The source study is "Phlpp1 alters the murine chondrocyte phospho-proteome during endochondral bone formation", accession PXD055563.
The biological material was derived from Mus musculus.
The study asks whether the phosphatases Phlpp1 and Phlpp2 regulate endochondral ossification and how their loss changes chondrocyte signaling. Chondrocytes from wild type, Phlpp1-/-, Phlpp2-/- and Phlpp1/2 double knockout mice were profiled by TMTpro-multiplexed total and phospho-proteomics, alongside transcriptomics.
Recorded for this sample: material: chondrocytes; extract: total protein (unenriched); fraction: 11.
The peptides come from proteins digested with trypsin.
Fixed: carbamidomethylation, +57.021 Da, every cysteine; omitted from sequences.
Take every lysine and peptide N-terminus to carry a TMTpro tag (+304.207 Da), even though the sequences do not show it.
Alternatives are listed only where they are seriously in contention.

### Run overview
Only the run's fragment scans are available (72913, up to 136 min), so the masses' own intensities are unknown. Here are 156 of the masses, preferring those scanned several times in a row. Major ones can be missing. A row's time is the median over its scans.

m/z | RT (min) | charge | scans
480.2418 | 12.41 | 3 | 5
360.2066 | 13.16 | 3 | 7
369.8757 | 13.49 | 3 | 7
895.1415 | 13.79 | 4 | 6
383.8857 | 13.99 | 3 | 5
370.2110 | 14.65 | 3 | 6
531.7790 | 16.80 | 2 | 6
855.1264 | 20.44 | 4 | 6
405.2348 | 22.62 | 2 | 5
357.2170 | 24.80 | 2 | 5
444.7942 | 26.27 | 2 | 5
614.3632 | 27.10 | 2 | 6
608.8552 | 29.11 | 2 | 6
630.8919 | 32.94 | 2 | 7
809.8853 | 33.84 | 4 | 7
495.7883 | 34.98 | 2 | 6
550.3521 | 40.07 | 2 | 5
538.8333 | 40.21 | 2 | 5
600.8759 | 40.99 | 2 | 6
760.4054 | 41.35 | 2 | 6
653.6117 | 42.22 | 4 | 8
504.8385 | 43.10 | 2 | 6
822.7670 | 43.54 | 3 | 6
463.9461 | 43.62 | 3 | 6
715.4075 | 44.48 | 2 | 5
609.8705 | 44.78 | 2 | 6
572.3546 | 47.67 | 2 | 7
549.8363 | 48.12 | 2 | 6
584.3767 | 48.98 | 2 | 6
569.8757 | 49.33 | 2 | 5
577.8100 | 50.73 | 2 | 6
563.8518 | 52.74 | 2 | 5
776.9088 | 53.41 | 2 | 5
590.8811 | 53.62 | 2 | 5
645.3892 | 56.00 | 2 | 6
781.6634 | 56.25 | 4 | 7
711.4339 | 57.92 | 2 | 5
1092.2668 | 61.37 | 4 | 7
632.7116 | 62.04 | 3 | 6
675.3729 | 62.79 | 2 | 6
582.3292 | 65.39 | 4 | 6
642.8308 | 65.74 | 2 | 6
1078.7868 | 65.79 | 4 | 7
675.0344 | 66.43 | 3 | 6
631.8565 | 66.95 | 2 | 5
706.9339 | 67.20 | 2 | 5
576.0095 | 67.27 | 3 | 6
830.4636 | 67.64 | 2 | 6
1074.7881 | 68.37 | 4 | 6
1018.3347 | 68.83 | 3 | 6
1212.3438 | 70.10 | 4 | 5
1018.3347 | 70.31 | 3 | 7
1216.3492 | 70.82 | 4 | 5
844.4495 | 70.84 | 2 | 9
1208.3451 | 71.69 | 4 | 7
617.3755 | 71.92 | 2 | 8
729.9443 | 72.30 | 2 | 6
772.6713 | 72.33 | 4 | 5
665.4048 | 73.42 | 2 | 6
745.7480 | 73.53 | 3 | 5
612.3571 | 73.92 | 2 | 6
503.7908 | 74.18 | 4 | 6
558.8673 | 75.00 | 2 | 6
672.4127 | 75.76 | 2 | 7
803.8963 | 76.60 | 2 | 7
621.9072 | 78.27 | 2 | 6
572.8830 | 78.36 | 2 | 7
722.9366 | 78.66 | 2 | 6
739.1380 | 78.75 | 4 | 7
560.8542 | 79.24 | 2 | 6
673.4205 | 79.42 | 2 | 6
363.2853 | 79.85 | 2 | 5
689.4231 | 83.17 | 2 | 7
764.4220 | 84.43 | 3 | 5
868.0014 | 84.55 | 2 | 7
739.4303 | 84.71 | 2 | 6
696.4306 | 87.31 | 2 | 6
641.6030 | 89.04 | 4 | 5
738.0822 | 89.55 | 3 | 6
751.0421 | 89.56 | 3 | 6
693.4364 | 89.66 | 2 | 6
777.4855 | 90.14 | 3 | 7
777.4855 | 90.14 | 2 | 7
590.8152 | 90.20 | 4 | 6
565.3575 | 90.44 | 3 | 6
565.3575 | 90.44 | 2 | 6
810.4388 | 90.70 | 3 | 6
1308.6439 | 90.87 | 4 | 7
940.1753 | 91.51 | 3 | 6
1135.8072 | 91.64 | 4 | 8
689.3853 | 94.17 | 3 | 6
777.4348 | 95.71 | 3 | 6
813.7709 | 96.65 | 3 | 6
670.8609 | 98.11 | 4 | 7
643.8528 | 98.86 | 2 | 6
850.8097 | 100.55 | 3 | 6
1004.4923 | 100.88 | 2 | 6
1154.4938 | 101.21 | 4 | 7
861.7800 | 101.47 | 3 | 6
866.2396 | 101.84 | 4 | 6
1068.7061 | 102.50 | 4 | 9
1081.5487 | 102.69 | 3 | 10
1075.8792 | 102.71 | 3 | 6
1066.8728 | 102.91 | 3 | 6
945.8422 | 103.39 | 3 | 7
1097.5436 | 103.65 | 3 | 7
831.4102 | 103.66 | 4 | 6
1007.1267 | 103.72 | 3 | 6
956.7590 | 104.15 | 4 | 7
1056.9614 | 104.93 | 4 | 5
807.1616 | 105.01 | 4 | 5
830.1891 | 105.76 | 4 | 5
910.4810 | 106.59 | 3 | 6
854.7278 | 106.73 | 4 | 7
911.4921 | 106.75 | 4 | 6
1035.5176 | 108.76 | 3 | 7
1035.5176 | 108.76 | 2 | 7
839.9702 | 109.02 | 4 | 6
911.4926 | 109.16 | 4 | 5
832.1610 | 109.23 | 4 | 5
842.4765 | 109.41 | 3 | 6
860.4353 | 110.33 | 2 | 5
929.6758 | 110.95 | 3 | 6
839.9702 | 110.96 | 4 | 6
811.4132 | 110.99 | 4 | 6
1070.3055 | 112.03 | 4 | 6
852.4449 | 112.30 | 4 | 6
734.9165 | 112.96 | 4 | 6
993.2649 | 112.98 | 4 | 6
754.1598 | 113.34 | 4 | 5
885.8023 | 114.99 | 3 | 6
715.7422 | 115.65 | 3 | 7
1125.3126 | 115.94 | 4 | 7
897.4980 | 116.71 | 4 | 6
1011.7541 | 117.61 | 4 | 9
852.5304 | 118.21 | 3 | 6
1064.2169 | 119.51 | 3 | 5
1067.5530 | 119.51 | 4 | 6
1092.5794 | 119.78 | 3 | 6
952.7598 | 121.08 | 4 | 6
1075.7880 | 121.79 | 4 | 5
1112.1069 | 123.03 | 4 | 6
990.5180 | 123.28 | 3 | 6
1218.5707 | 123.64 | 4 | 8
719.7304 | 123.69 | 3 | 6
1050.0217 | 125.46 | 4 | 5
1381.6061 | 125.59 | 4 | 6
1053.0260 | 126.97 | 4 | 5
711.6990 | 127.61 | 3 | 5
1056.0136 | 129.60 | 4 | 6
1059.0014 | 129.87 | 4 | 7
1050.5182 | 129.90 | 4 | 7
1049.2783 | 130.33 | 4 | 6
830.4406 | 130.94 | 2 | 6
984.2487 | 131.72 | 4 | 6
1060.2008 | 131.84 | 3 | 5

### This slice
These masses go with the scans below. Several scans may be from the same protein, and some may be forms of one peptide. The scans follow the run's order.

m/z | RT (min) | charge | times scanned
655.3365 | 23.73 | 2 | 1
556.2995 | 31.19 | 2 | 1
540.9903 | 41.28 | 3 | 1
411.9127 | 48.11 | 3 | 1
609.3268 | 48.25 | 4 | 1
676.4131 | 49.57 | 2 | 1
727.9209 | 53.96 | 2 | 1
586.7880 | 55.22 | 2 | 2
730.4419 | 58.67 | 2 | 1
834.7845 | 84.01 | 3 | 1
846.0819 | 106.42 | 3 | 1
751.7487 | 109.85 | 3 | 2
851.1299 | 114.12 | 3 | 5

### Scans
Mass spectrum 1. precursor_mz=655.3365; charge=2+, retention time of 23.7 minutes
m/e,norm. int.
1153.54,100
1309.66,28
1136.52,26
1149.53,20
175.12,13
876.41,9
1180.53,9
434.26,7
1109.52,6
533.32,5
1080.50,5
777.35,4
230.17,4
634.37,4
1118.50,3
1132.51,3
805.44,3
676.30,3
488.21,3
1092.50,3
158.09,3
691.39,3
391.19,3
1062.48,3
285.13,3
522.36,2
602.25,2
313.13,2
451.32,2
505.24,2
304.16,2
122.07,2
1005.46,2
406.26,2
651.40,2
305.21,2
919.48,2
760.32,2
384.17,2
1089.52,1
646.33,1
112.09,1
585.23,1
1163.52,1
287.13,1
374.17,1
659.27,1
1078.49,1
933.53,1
Fragment matches:
175.12 y1+
304.16 y2+
391.19 y3+
505.24 y4+
676.30 y6+
777.35 y7+
876.41 y8+
434.26 b1+
533.32 b2+
634.37 b3+
691.39 b4+
805.44 b5+
919.48 b6+
158.09 y1-NH3+
287.13 y2-NH3+
374.17 y3-NH3+
488.21 y4-NH3+
602.25 y5-NH3+
659.27 y6-NH3+
760.32 y7-NH3+
406.26 a1+
646.33 precursor-H2O++
1309.66 precursor+
112.09 immonium R-NH3
305.21 intact tag
Sequence: EVTGNNSER (99%)
From: FERM domain-containing protein 8 (Frmd8, Q3UFK8)

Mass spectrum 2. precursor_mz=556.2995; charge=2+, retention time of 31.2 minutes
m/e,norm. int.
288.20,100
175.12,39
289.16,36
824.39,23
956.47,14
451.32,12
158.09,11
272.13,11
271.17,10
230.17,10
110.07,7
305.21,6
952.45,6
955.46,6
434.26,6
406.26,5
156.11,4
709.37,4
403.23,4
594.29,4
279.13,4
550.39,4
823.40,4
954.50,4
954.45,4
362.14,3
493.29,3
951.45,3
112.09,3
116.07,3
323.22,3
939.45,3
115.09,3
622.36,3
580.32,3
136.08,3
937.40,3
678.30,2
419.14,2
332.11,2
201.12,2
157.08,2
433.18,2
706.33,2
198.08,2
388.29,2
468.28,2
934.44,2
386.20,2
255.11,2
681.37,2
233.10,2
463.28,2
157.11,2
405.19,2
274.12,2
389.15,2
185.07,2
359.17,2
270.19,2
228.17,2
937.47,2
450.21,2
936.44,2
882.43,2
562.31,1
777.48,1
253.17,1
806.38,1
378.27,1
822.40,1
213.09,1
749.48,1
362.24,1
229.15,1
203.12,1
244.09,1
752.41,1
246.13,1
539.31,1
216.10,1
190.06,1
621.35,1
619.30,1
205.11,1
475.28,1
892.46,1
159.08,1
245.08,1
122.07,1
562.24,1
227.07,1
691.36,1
Fragment matches:
175.12 y1+
288.20 y2+
403.23 y3+
619.30 y5+
706.33 y6+
406.26 b1+
493.29 b2+
580.32 b3+
709.37 b4+
824.39 b5+
157.11 y1-H2O+
158.09 y1-NH3+
271.17 y2-NH3+
386.20 y3-NH3+
475.28 b2-H2O+
562.31 b3-H2O+
691.36 b4-H2O+
806.38 b5-H2O+
378.27 a1+
681.37 a4+
227.07 int. ED-H2O
245.08 int. ED
332.11 int. SED
419.14 int. SSED
112.09 immonium R-NH3
305.21 intact tag
Sequence: TSSEDLR (99%)
From: Isoform 2 of SLAIN motif-containing protein 2 (Slain2, Q8CI08-2) (or a close relative)

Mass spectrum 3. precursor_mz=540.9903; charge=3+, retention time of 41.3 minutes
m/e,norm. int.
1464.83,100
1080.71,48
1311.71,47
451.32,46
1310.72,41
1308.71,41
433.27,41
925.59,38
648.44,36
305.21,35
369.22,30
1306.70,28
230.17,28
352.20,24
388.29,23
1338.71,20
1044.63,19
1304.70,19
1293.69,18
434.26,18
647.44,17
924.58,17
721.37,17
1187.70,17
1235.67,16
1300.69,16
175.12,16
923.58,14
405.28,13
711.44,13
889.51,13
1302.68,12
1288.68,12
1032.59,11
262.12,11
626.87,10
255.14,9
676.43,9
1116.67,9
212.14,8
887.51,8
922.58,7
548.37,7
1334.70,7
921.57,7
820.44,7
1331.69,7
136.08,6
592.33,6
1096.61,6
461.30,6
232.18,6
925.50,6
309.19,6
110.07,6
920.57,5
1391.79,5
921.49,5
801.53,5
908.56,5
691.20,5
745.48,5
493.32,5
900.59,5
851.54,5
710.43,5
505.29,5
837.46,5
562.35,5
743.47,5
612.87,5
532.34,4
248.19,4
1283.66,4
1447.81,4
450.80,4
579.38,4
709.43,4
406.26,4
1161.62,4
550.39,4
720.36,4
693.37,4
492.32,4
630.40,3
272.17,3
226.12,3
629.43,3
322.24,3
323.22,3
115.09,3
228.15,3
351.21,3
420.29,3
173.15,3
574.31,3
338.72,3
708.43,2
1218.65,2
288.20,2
Fragment matches:
175.12 y1+
272.17 y2+
369.22 y3+
801.53 y4+
900.59 y5+
450.80 y5++
1116.67 y7+
1187.70 y8+
434.26 b1+
505.29 b2+
592.33 b3+
721.37 b4+
820.44 b5+
626.87 b6++
255.14 y2-NH3+
351.21 y3-H2O+
352.20 y3-NH3+
574.31 b3-H2O+
406.26 a1+
693.37 a4+
305.21 intact tag
Sequence: EASEVKPPR (99%)
From: Lysine-specific histone demethylase 1A (Kdm1a, Q6ZQ88)

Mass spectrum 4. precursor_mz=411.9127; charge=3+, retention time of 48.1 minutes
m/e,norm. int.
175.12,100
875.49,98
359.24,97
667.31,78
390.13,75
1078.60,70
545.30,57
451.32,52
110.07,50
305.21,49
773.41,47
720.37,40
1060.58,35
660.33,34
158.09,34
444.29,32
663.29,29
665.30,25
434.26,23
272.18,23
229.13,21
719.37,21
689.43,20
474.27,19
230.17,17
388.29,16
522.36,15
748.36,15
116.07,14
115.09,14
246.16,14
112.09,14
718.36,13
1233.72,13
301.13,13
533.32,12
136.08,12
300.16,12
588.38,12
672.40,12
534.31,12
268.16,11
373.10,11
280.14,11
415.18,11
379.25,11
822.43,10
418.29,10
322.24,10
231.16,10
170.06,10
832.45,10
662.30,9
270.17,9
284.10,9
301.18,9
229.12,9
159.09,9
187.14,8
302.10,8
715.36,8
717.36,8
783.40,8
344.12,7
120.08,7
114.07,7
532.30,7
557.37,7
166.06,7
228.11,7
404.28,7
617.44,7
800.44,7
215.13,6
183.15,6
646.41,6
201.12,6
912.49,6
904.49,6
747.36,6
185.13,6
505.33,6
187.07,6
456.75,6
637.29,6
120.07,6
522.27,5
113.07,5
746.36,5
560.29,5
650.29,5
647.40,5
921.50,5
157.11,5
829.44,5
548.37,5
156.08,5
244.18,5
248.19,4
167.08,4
Fragment matches:
175.12 y1+
246.16 y2+
359.24 y3+
474.27 y4+
545.30 y5+
660.33 y6+
773.41 y7+
231.16 b1++
689.43 b3+
875.49 b5+
157.11 y1-H2O+
158.09 y1-NH3+
229.13 y2-NH3+
557.37 b2-NH3+
672.40 b3-NH3+
1233.72 precursor+
300.16 int. LDA
302.10 int. DAD
415.18 int. LDAD
112.09 immonium R-NH3
305.21 intact tag
Sequence: RLDADLAR (99%)
From: Inhibitor of growth protein 5 (Ing5, Q9D8Y8)

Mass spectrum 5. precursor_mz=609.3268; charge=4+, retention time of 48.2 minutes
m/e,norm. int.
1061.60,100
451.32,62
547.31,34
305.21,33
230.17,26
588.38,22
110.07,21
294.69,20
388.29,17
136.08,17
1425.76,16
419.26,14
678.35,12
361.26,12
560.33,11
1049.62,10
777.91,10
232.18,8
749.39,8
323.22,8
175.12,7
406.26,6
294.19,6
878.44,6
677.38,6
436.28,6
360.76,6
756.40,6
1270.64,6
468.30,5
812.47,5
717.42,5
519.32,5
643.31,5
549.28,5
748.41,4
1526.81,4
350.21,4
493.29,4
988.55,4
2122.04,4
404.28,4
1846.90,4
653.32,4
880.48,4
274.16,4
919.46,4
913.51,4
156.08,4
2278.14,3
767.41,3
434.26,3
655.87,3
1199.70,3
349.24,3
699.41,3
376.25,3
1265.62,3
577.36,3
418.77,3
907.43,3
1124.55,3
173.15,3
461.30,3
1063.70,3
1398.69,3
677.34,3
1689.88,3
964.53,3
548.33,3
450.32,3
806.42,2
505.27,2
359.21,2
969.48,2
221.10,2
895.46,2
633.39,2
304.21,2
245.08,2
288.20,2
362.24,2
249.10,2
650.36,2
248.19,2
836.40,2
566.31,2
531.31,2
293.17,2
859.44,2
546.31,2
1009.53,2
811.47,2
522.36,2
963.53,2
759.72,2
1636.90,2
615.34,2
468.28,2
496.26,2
Fragment matches:
451.32 y1+
588.38 y2+
294.69 y2++
717.42 y3+
359.21 y3++
880.48 y4+
1009.53 y5+
505.27 y5++
1124.55 y6+
419.26 b1+
547.31 b2+
678.35 b3+
749.39 b4+
878.44 b5+
655.87 b6++
1425.76 b7+
777.91 b8++
859.44 b9++
1846.90 b10+
699.41 y3-H2O+
350.21 y3-H2O++
496.26 y5-H2O++
519.32 a2+
650.36 a3+
633.39 int. AEK
677.38 int. EKD
748.41 int. AEKD
806.42 int. EKDE
110.07 immonium H
136.08 immonium Y
305.21 intact tag
Sequence: NQMAEKDEYEHK (99%)
From: Heat shock-related 70 kDa protein 2 (Hspa2, P17156)

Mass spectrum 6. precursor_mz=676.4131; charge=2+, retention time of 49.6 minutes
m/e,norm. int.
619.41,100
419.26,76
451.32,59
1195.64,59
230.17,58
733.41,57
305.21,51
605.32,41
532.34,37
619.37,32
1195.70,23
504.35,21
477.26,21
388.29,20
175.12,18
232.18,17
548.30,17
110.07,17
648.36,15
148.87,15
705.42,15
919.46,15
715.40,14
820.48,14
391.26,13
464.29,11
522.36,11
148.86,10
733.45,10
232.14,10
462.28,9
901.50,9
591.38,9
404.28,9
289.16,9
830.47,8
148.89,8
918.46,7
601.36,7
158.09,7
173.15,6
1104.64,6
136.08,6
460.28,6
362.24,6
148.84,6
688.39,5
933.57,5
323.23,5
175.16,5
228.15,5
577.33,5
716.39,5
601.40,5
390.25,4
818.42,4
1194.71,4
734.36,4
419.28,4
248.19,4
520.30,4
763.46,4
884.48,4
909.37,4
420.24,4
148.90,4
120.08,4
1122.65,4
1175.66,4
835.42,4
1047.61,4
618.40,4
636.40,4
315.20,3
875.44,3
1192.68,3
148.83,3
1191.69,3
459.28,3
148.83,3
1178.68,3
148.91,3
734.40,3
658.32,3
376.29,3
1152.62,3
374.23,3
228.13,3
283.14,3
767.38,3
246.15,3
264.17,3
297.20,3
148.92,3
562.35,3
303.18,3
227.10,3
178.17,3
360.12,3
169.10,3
Fragment matches:
451.32 y1+
522.36 y2+
619.41 y3+
733.45 y4+
820.48 y5+
933.57 y6+
419.26 b1+
532.34 b2+
619.37 b3+
733.41 b4+
830.47 b5+
901.50 b6+
601.40 y3-H2O+
601.36 b3-H2O+
715.40 b4-H2O+
716.39 b4-NH3+
884.48 b6-NH3+
391.26 a1+
504.35 a2+
591.38 a3+
705.42 a4+
169.10 int. PA
283.14 int. NPA
305.21 intact tag
Sequence: NLSNPAK (99%)
From: U4/U6 small nuclear ribonucleoprotein Prp3 (Prpf3, Q922U1)

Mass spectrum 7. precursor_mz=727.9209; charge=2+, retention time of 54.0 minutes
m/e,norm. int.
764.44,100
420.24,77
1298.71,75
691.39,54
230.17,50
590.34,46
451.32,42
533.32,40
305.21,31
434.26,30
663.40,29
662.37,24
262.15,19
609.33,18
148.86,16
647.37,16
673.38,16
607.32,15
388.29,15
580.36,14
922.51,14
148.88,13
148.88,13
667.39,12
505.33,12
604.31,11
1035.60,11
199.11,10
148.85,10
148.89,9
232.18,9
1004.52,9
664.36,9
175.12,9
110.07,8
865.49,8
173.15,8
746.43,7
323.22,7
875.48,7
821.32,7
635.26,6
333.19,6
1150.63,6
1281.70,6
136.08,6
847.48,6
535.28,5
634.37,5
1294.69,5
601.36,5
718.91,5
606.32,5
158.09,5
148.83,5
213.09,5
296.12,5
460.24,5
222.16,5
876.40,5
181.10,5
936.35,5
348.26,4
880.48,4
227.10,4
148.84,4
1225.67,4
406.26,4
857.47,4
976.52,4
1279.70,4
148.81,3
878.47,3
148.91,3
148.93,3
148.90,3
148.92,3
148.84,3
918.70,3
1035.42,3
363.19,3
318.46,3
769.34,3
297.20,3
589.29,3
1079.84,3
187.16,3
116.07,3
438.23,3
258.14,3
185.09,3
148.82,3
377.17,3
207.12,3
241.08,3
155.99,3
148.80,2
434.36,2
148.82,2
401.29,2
Fragment matches:
451.32 y1+
580.36 y2+
667.39 y3+
764.44 y4+
865.49 y5+
922.51 y6+
1035.60 y7+
420.24 b1+
533.32 b2+
590.34 b3+
691.39 b4+
875.48 b6+
1004.52 b7+
746.43 y4-H2O+
847.48 y5-H2O+
673.38 b4-H2O+
857.47 b6-H2O+
505.33 a2+
663.40 a4+
976.52 a7+
718.91 precursor-H2O++
181.10 int. TP-H2O
185.09 int. PS
199.11 int. TP
305.21 intact tag
Sequence: DLGTPSEK (99%)
From: Cyclin-dependent kinase 11B (Cdk11b, P24788)

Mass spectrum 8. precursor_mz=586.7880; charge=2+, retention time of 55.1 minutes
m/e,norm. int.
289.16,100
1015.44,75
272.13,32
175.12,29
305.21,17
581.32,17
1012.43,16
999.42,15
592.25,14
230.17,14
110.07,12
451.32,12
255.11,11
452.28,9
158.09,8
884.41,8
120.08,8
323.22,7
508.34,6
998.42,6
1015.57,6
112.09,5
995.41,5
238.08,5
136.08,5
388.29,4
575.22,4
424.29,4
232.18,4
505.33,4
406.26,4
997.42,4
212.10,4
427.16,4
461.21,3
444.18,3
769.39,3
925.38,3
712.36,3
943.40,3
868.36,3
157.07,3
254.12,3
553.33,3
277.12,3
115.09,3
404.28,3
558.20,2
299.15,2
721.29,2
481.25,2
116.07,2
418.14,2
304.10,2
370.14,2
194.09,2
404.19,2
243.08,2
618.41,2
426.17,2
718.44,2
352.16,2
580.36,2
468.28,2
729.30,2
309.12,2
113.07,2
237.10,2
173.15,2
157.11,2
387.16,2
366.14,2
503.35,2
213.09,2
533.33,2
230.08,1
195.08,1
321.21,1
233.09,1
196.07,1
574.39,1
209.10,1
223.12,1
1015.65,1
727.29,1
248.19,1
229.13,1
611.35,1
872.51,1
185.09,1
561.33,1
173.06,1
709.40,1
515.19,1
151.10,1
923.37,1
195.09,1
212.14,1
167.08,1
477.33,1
Fragment matches:
175.12 y1+
289.16 y2+
404.19 y3+
461.21 y4+
592.25 y5+
721.29 y6+
452.28 b1+
581.32 b2+
712.36 b3+
769.39 b4+
884.41 b5+
157.11 y1-H2O+
158.09 y1-NH3+
272.13 y2-NH3+
387.16 y3-NH3+
444.18 y4-NH3+
575.22 y5-NH3+
424.29 a1+
553.33 a2+
173.06 int. GD
230.08 int. DN
304.10 int. MGD
418.14 int. MGDN
112.09 immonium R-NH3
120.08 immonium F
305.21 intact tag
Sequence: FEMGDNR (99%)
From: Cyclin-dependent kinase 11B (Cdk11b, P24788)

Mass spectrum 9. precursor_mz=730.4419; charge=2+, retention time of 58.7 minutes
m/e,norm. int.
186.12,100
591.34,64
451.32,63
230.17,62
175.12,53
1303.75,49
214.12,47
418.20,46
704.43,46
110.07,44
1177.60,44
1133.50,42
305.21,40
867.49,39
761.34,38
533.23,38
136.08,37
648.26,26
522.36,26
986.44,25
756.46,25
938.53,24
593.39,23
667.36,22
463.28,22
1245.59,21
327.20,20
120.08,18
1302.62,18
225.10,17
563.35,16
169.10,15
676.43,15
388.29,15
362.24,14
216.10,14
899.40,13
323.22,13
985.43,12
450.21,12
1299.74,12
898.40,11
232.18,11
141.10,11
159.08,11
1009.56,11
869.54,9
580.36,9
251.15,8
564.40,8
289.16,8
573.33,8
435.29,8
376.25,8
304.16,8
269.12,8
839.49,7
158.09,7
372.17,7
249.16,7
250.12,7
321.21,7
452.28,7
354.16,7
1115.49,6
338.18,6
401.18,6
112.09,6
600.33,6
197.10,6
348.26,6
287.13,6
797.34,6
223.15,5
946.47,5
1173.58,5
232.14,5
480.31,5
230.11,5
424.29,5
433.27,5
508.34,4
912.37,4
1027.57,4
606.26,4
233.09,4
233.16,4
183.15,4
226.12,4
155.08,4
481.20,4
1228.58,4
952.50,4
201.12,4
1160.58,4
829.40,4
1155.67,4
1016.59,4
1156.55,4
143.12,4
Fragment matches:
451.32 y1+
522.36 y2+
593.39 y3+
756.46 y4+
869.54 y5+
362.24 b1+
463.28 b2+
591.34 b3+
704.43 b4+
867.49 b5+
938.53 b6+
1009.56 b7+
573.33 b3-H2O+
435.29 a2+
563.35 a3+
676.43 a4+
839.49 a5+
136.08 immonium Y
305.21 intact tag
Sequence: GTQIYAAK (99%)
From: Activating signal cointegrator 1 complex subunit 3 (Ascc3, E9PZJ8)

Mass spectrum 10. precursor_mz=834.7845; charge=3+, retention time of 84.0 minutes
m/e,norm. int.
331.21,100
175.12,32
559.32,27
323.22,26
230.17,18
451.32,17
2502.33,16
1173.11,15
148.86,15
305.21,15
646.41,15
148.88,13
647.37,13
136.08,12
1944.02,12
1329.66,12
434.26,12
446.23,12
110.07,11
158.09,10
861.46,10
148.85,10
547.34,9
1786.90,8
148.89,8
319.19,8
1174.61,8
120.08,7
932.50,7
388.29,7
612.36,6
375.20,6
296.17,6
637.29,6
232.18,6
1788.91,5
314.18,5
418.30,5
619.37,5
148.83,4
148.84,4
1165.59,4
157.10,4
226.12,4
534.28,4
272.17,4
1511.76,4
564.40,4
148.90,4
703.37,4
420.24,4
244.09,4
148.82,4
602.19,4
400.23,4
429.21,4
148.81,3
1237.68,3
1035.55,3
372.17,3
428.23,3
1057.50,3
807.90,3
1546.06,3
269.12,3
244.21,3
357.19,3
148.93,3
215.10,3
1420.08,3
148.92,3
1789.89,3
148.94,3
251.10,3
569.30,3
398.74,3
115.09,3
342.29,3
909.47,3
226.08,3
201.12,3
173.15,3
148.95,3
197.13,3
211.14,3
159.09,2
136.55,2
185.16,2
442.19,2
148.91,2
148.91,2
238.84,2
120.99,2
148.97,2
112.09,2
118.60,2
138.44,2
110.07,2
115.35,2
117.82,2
Fragment matches: -
Sequence: none found

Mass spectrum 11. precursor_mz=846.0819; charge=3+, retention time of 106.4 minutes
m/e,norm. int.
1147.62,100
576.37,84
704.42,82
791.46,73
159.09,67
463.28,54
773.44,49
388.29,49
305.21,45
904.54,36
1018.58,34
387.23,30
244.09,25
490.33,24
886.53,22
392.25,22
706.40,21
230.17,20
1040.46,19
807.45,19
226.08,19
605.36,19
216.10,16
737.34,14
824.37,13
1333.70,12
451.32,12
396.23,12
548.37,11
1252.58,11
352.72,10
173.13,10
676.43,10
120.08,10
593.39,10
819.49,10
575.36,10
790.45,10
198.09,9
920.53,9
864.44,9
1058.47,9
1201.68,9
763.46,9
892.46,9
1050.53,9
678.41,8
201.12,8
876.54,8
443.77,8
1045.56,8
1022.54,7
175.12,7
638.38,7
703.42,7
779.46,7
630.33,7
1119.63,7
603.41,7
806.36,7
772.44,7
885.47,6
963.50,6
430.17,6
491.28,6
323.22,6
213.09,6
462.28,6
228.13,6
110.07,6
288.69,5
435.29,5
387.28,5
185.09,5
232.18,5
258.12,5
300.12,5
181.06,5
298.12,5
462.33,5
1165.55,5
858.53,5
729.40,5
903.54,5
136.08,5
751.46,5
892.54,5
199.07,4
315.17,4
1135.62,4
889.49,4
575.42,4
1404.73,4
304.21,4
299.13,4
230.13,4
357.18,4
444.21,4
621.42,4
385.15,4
Fragment matches:
175.12 y1+
630.33 y6+
729.40 y7+
892.46 y8+
963.50 y9+
1050.53 y10+
1165.55 y11+
1252.58 y12+
491.28 b2+
737.34 b4+
824.37 b5+
1058.47 b7+
806.36 b5-H2O+
1040.46 b7-H2O+
463.28 a2+
120.08 immonium F
136.08 immonium Y
305.21 intact tag
Sequence: GEMDSFSLISDSAYVAQNAAR (90%)
From: Activating signal cointegrator 1 complex subunit 3 (Ascc3, E9PZJ8)

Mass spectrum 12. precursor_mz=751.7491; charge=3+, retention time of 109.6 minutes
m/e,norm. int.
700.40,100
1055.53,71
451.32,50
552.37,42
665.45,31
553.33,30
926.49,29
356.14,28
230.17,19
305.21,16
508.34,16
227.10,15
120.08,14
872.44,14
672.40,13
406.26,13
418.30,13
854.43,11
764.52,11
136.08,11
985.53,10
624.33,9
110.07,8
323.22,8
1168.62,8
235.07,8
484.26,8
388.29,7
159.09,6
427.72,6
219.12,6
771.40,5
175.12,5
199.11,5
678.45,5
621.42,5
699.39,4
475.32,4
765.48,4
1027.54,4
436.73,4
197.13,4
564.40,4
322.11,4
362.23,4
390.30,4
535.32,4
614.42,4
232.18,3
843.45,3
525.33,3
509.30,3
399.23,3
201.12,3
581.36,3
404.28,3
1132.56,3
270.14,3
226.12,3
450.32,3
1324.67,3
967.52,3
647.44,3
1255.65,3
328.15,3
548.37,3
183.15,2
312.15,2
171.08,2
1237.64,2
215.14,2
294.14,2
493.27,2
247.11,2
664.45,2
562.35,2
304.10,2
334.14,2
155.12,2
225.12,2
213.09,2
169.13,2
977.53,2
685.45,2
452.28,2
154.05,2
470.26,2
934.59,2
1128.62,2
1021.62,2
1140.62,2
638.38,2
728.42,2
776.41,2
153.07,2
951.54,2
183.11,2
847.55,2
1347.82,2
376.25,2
Fragment matches:
451.32 y1+
552.37 y2+
665.45 y3+
764.52 y4+
406.26 b1+
553.33 b2+
700.40 b3+
926.49 b5+
1055.53 b6+
1168.62 b7+
1255.65 b8+
647.44 y3-H2O+
847.55 y5-CH4SO+
934.59 y6-CH4SO+
1021.62 y7-CH4SO+
535.32 b2-H2O+
1237.64 b8-H2O+
1324.67 b9-H2O+
525.33 a2+
672.40 a3+
1027.54 a6+
1140.62 a7+
183.11 int. IS-H2O
197.13 int. LT-H2O
199.11 int. PE-CO
201.12 int. IS
215.14 int. LT
219.12 int. M(ox)V-CO
227.10 int. PE
235.07 int. SM(ox)
247.11 int. M(ox)V
304.10 int. SSM(ox)-H2O
322.11 int. SSM(ox)
334.14 int. SM(ox)V
356.14 int. PEE
120.08 immonium F
305.21 intact tag
Sequence: TFFPEEISSM(ox)VLTK (99%)
From: Heat shock-related 70 kDa protein 2 (Hspa2, P17156)

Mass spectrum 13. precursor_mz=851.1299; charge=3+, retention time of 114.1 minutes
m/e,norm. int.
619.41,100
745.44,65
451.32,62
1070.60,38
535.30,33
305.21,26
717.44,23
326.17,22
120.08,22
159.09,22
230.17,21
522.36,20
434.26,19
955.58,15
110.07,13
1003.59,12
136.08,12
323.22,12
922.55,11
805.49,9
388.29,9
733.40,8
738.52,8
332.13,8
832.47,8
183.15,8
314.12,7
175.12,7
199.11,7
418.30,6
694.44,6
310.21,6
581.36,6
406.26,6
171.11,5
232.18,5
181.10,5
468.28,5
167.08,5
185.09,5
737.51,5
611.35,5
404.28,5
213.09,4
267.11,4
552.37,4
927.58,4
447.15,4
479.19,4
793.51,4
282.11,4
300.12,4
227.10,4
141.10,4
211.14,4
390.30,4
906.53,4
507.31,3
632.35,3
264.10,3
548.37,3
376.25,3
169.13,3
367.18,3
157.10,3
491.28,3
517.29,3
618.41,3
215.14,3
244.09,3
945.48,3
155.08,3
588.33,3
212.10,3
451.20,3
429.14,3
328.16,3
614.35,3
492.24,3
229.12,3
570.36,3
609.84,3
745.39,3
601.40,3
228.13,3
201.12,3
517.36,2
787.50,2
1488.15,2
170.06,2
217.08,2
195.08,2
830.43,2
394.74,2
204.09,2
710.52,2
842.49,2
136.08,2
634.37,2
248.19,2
Fragment matches:
451.32 y1+
522.36 y2+
619.41 y3+
310.21 y3++
805.49 y4+
906.53 y5+
1003.59 y6+
434.26 b1+
535.30 b2+
632.35 b3+
745.44 b4+
842.49 b5+
955.58 b6+
1070.60 b7+
601.40 y3-H2O+
394.74 y4-NH3++
517.29 b2-H2O+
614.35 b3-H2O+
406.26 a1+
507.31 a2+
717.44 a4+
927.58 a6+
157.10 int. PS-CO
167.08 int. PS-H2O
171.11 int. TP-CO
181.10 int. TP-H2O
183.15 int. PL-CO
185.09 int. PS
199.11 int. TP
201.12 int. ID-CO
211.14 int. PL
213.09 int. DP
229.12 int. ID
282.11 int. DPS-H2O
300.12 int. DPS
314.12 int. PSM(ox)-H2O
326.17 int. PID
332.13 int. PSM(ox)
447.15 int. DPSM(ox)
479.19 int. PSM(ox)F
120.08 immonium F
159.09 immonium W
305.21 intact tag
Sequence: ETPLPIDPSM(ox)FPTWPAK (99%)
From: Cyclin-dependent kinase 11B (Cdk11b, P24788)

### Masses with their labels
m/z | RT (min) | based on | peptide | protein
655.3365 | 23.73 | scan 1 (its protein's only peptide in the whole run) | EVTGNNSER | Frmd8 (rests on one peptide)
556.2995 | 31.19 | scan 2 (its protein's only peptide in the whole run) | TSSEDLR | Slain2 (or a close relative) (rests on one peptide)
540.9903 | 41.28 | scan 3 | EASEVKPPR | Kdm1a
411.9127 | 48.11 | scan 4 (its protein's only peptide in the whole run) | RLDADLAR | Ing5 (rests on one peptide)
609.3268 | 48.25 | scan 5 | NQMAEKDEYEHK | Hspa2
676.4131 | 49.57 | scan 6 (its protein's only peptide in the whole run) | NLSNPAK | Prpf3 (rests on one peptide)
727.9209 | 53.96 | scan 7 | DLGTPSEK | Cdk11b
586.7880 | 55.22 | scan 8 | FEMGDNR | Cdk11b
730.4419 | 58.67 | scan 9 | GTQIYAAK | Ascc3
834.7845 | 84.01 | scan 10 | unknown | -
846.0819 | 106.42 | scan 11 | GEMDSFSLISDSAYVAQNAAR | Ascc3
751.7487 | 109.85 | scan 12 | TFFPEEISSM(ox)VLTK | Hspa2
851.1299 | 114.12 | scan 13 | ETPLPIDPSM(ox)FPTWPAK | Cdk11b

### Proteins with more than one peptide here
- Scans 5 and 12: 2 peptides of Heat shock-related 70 kDa protein 2 (Hspa2, P17156). These scans cover residues 114-127 and 587-598 of its 633 residues.
- Scans 7, 8 and 13: 3 peptides of Cyclin-dependent kinase 11B (Cdk11b, P24788). These scans cover residues 243-249, 642-649 and 714-730 of its 784 residues.
- Scans 9 and 11: 2 peptides of Activating signal cointegrator 1 complex subunit 3 (Ascc3, E9PZJ8). These scans cover residues 828-835 and 1069-1089 of its 2198 residues.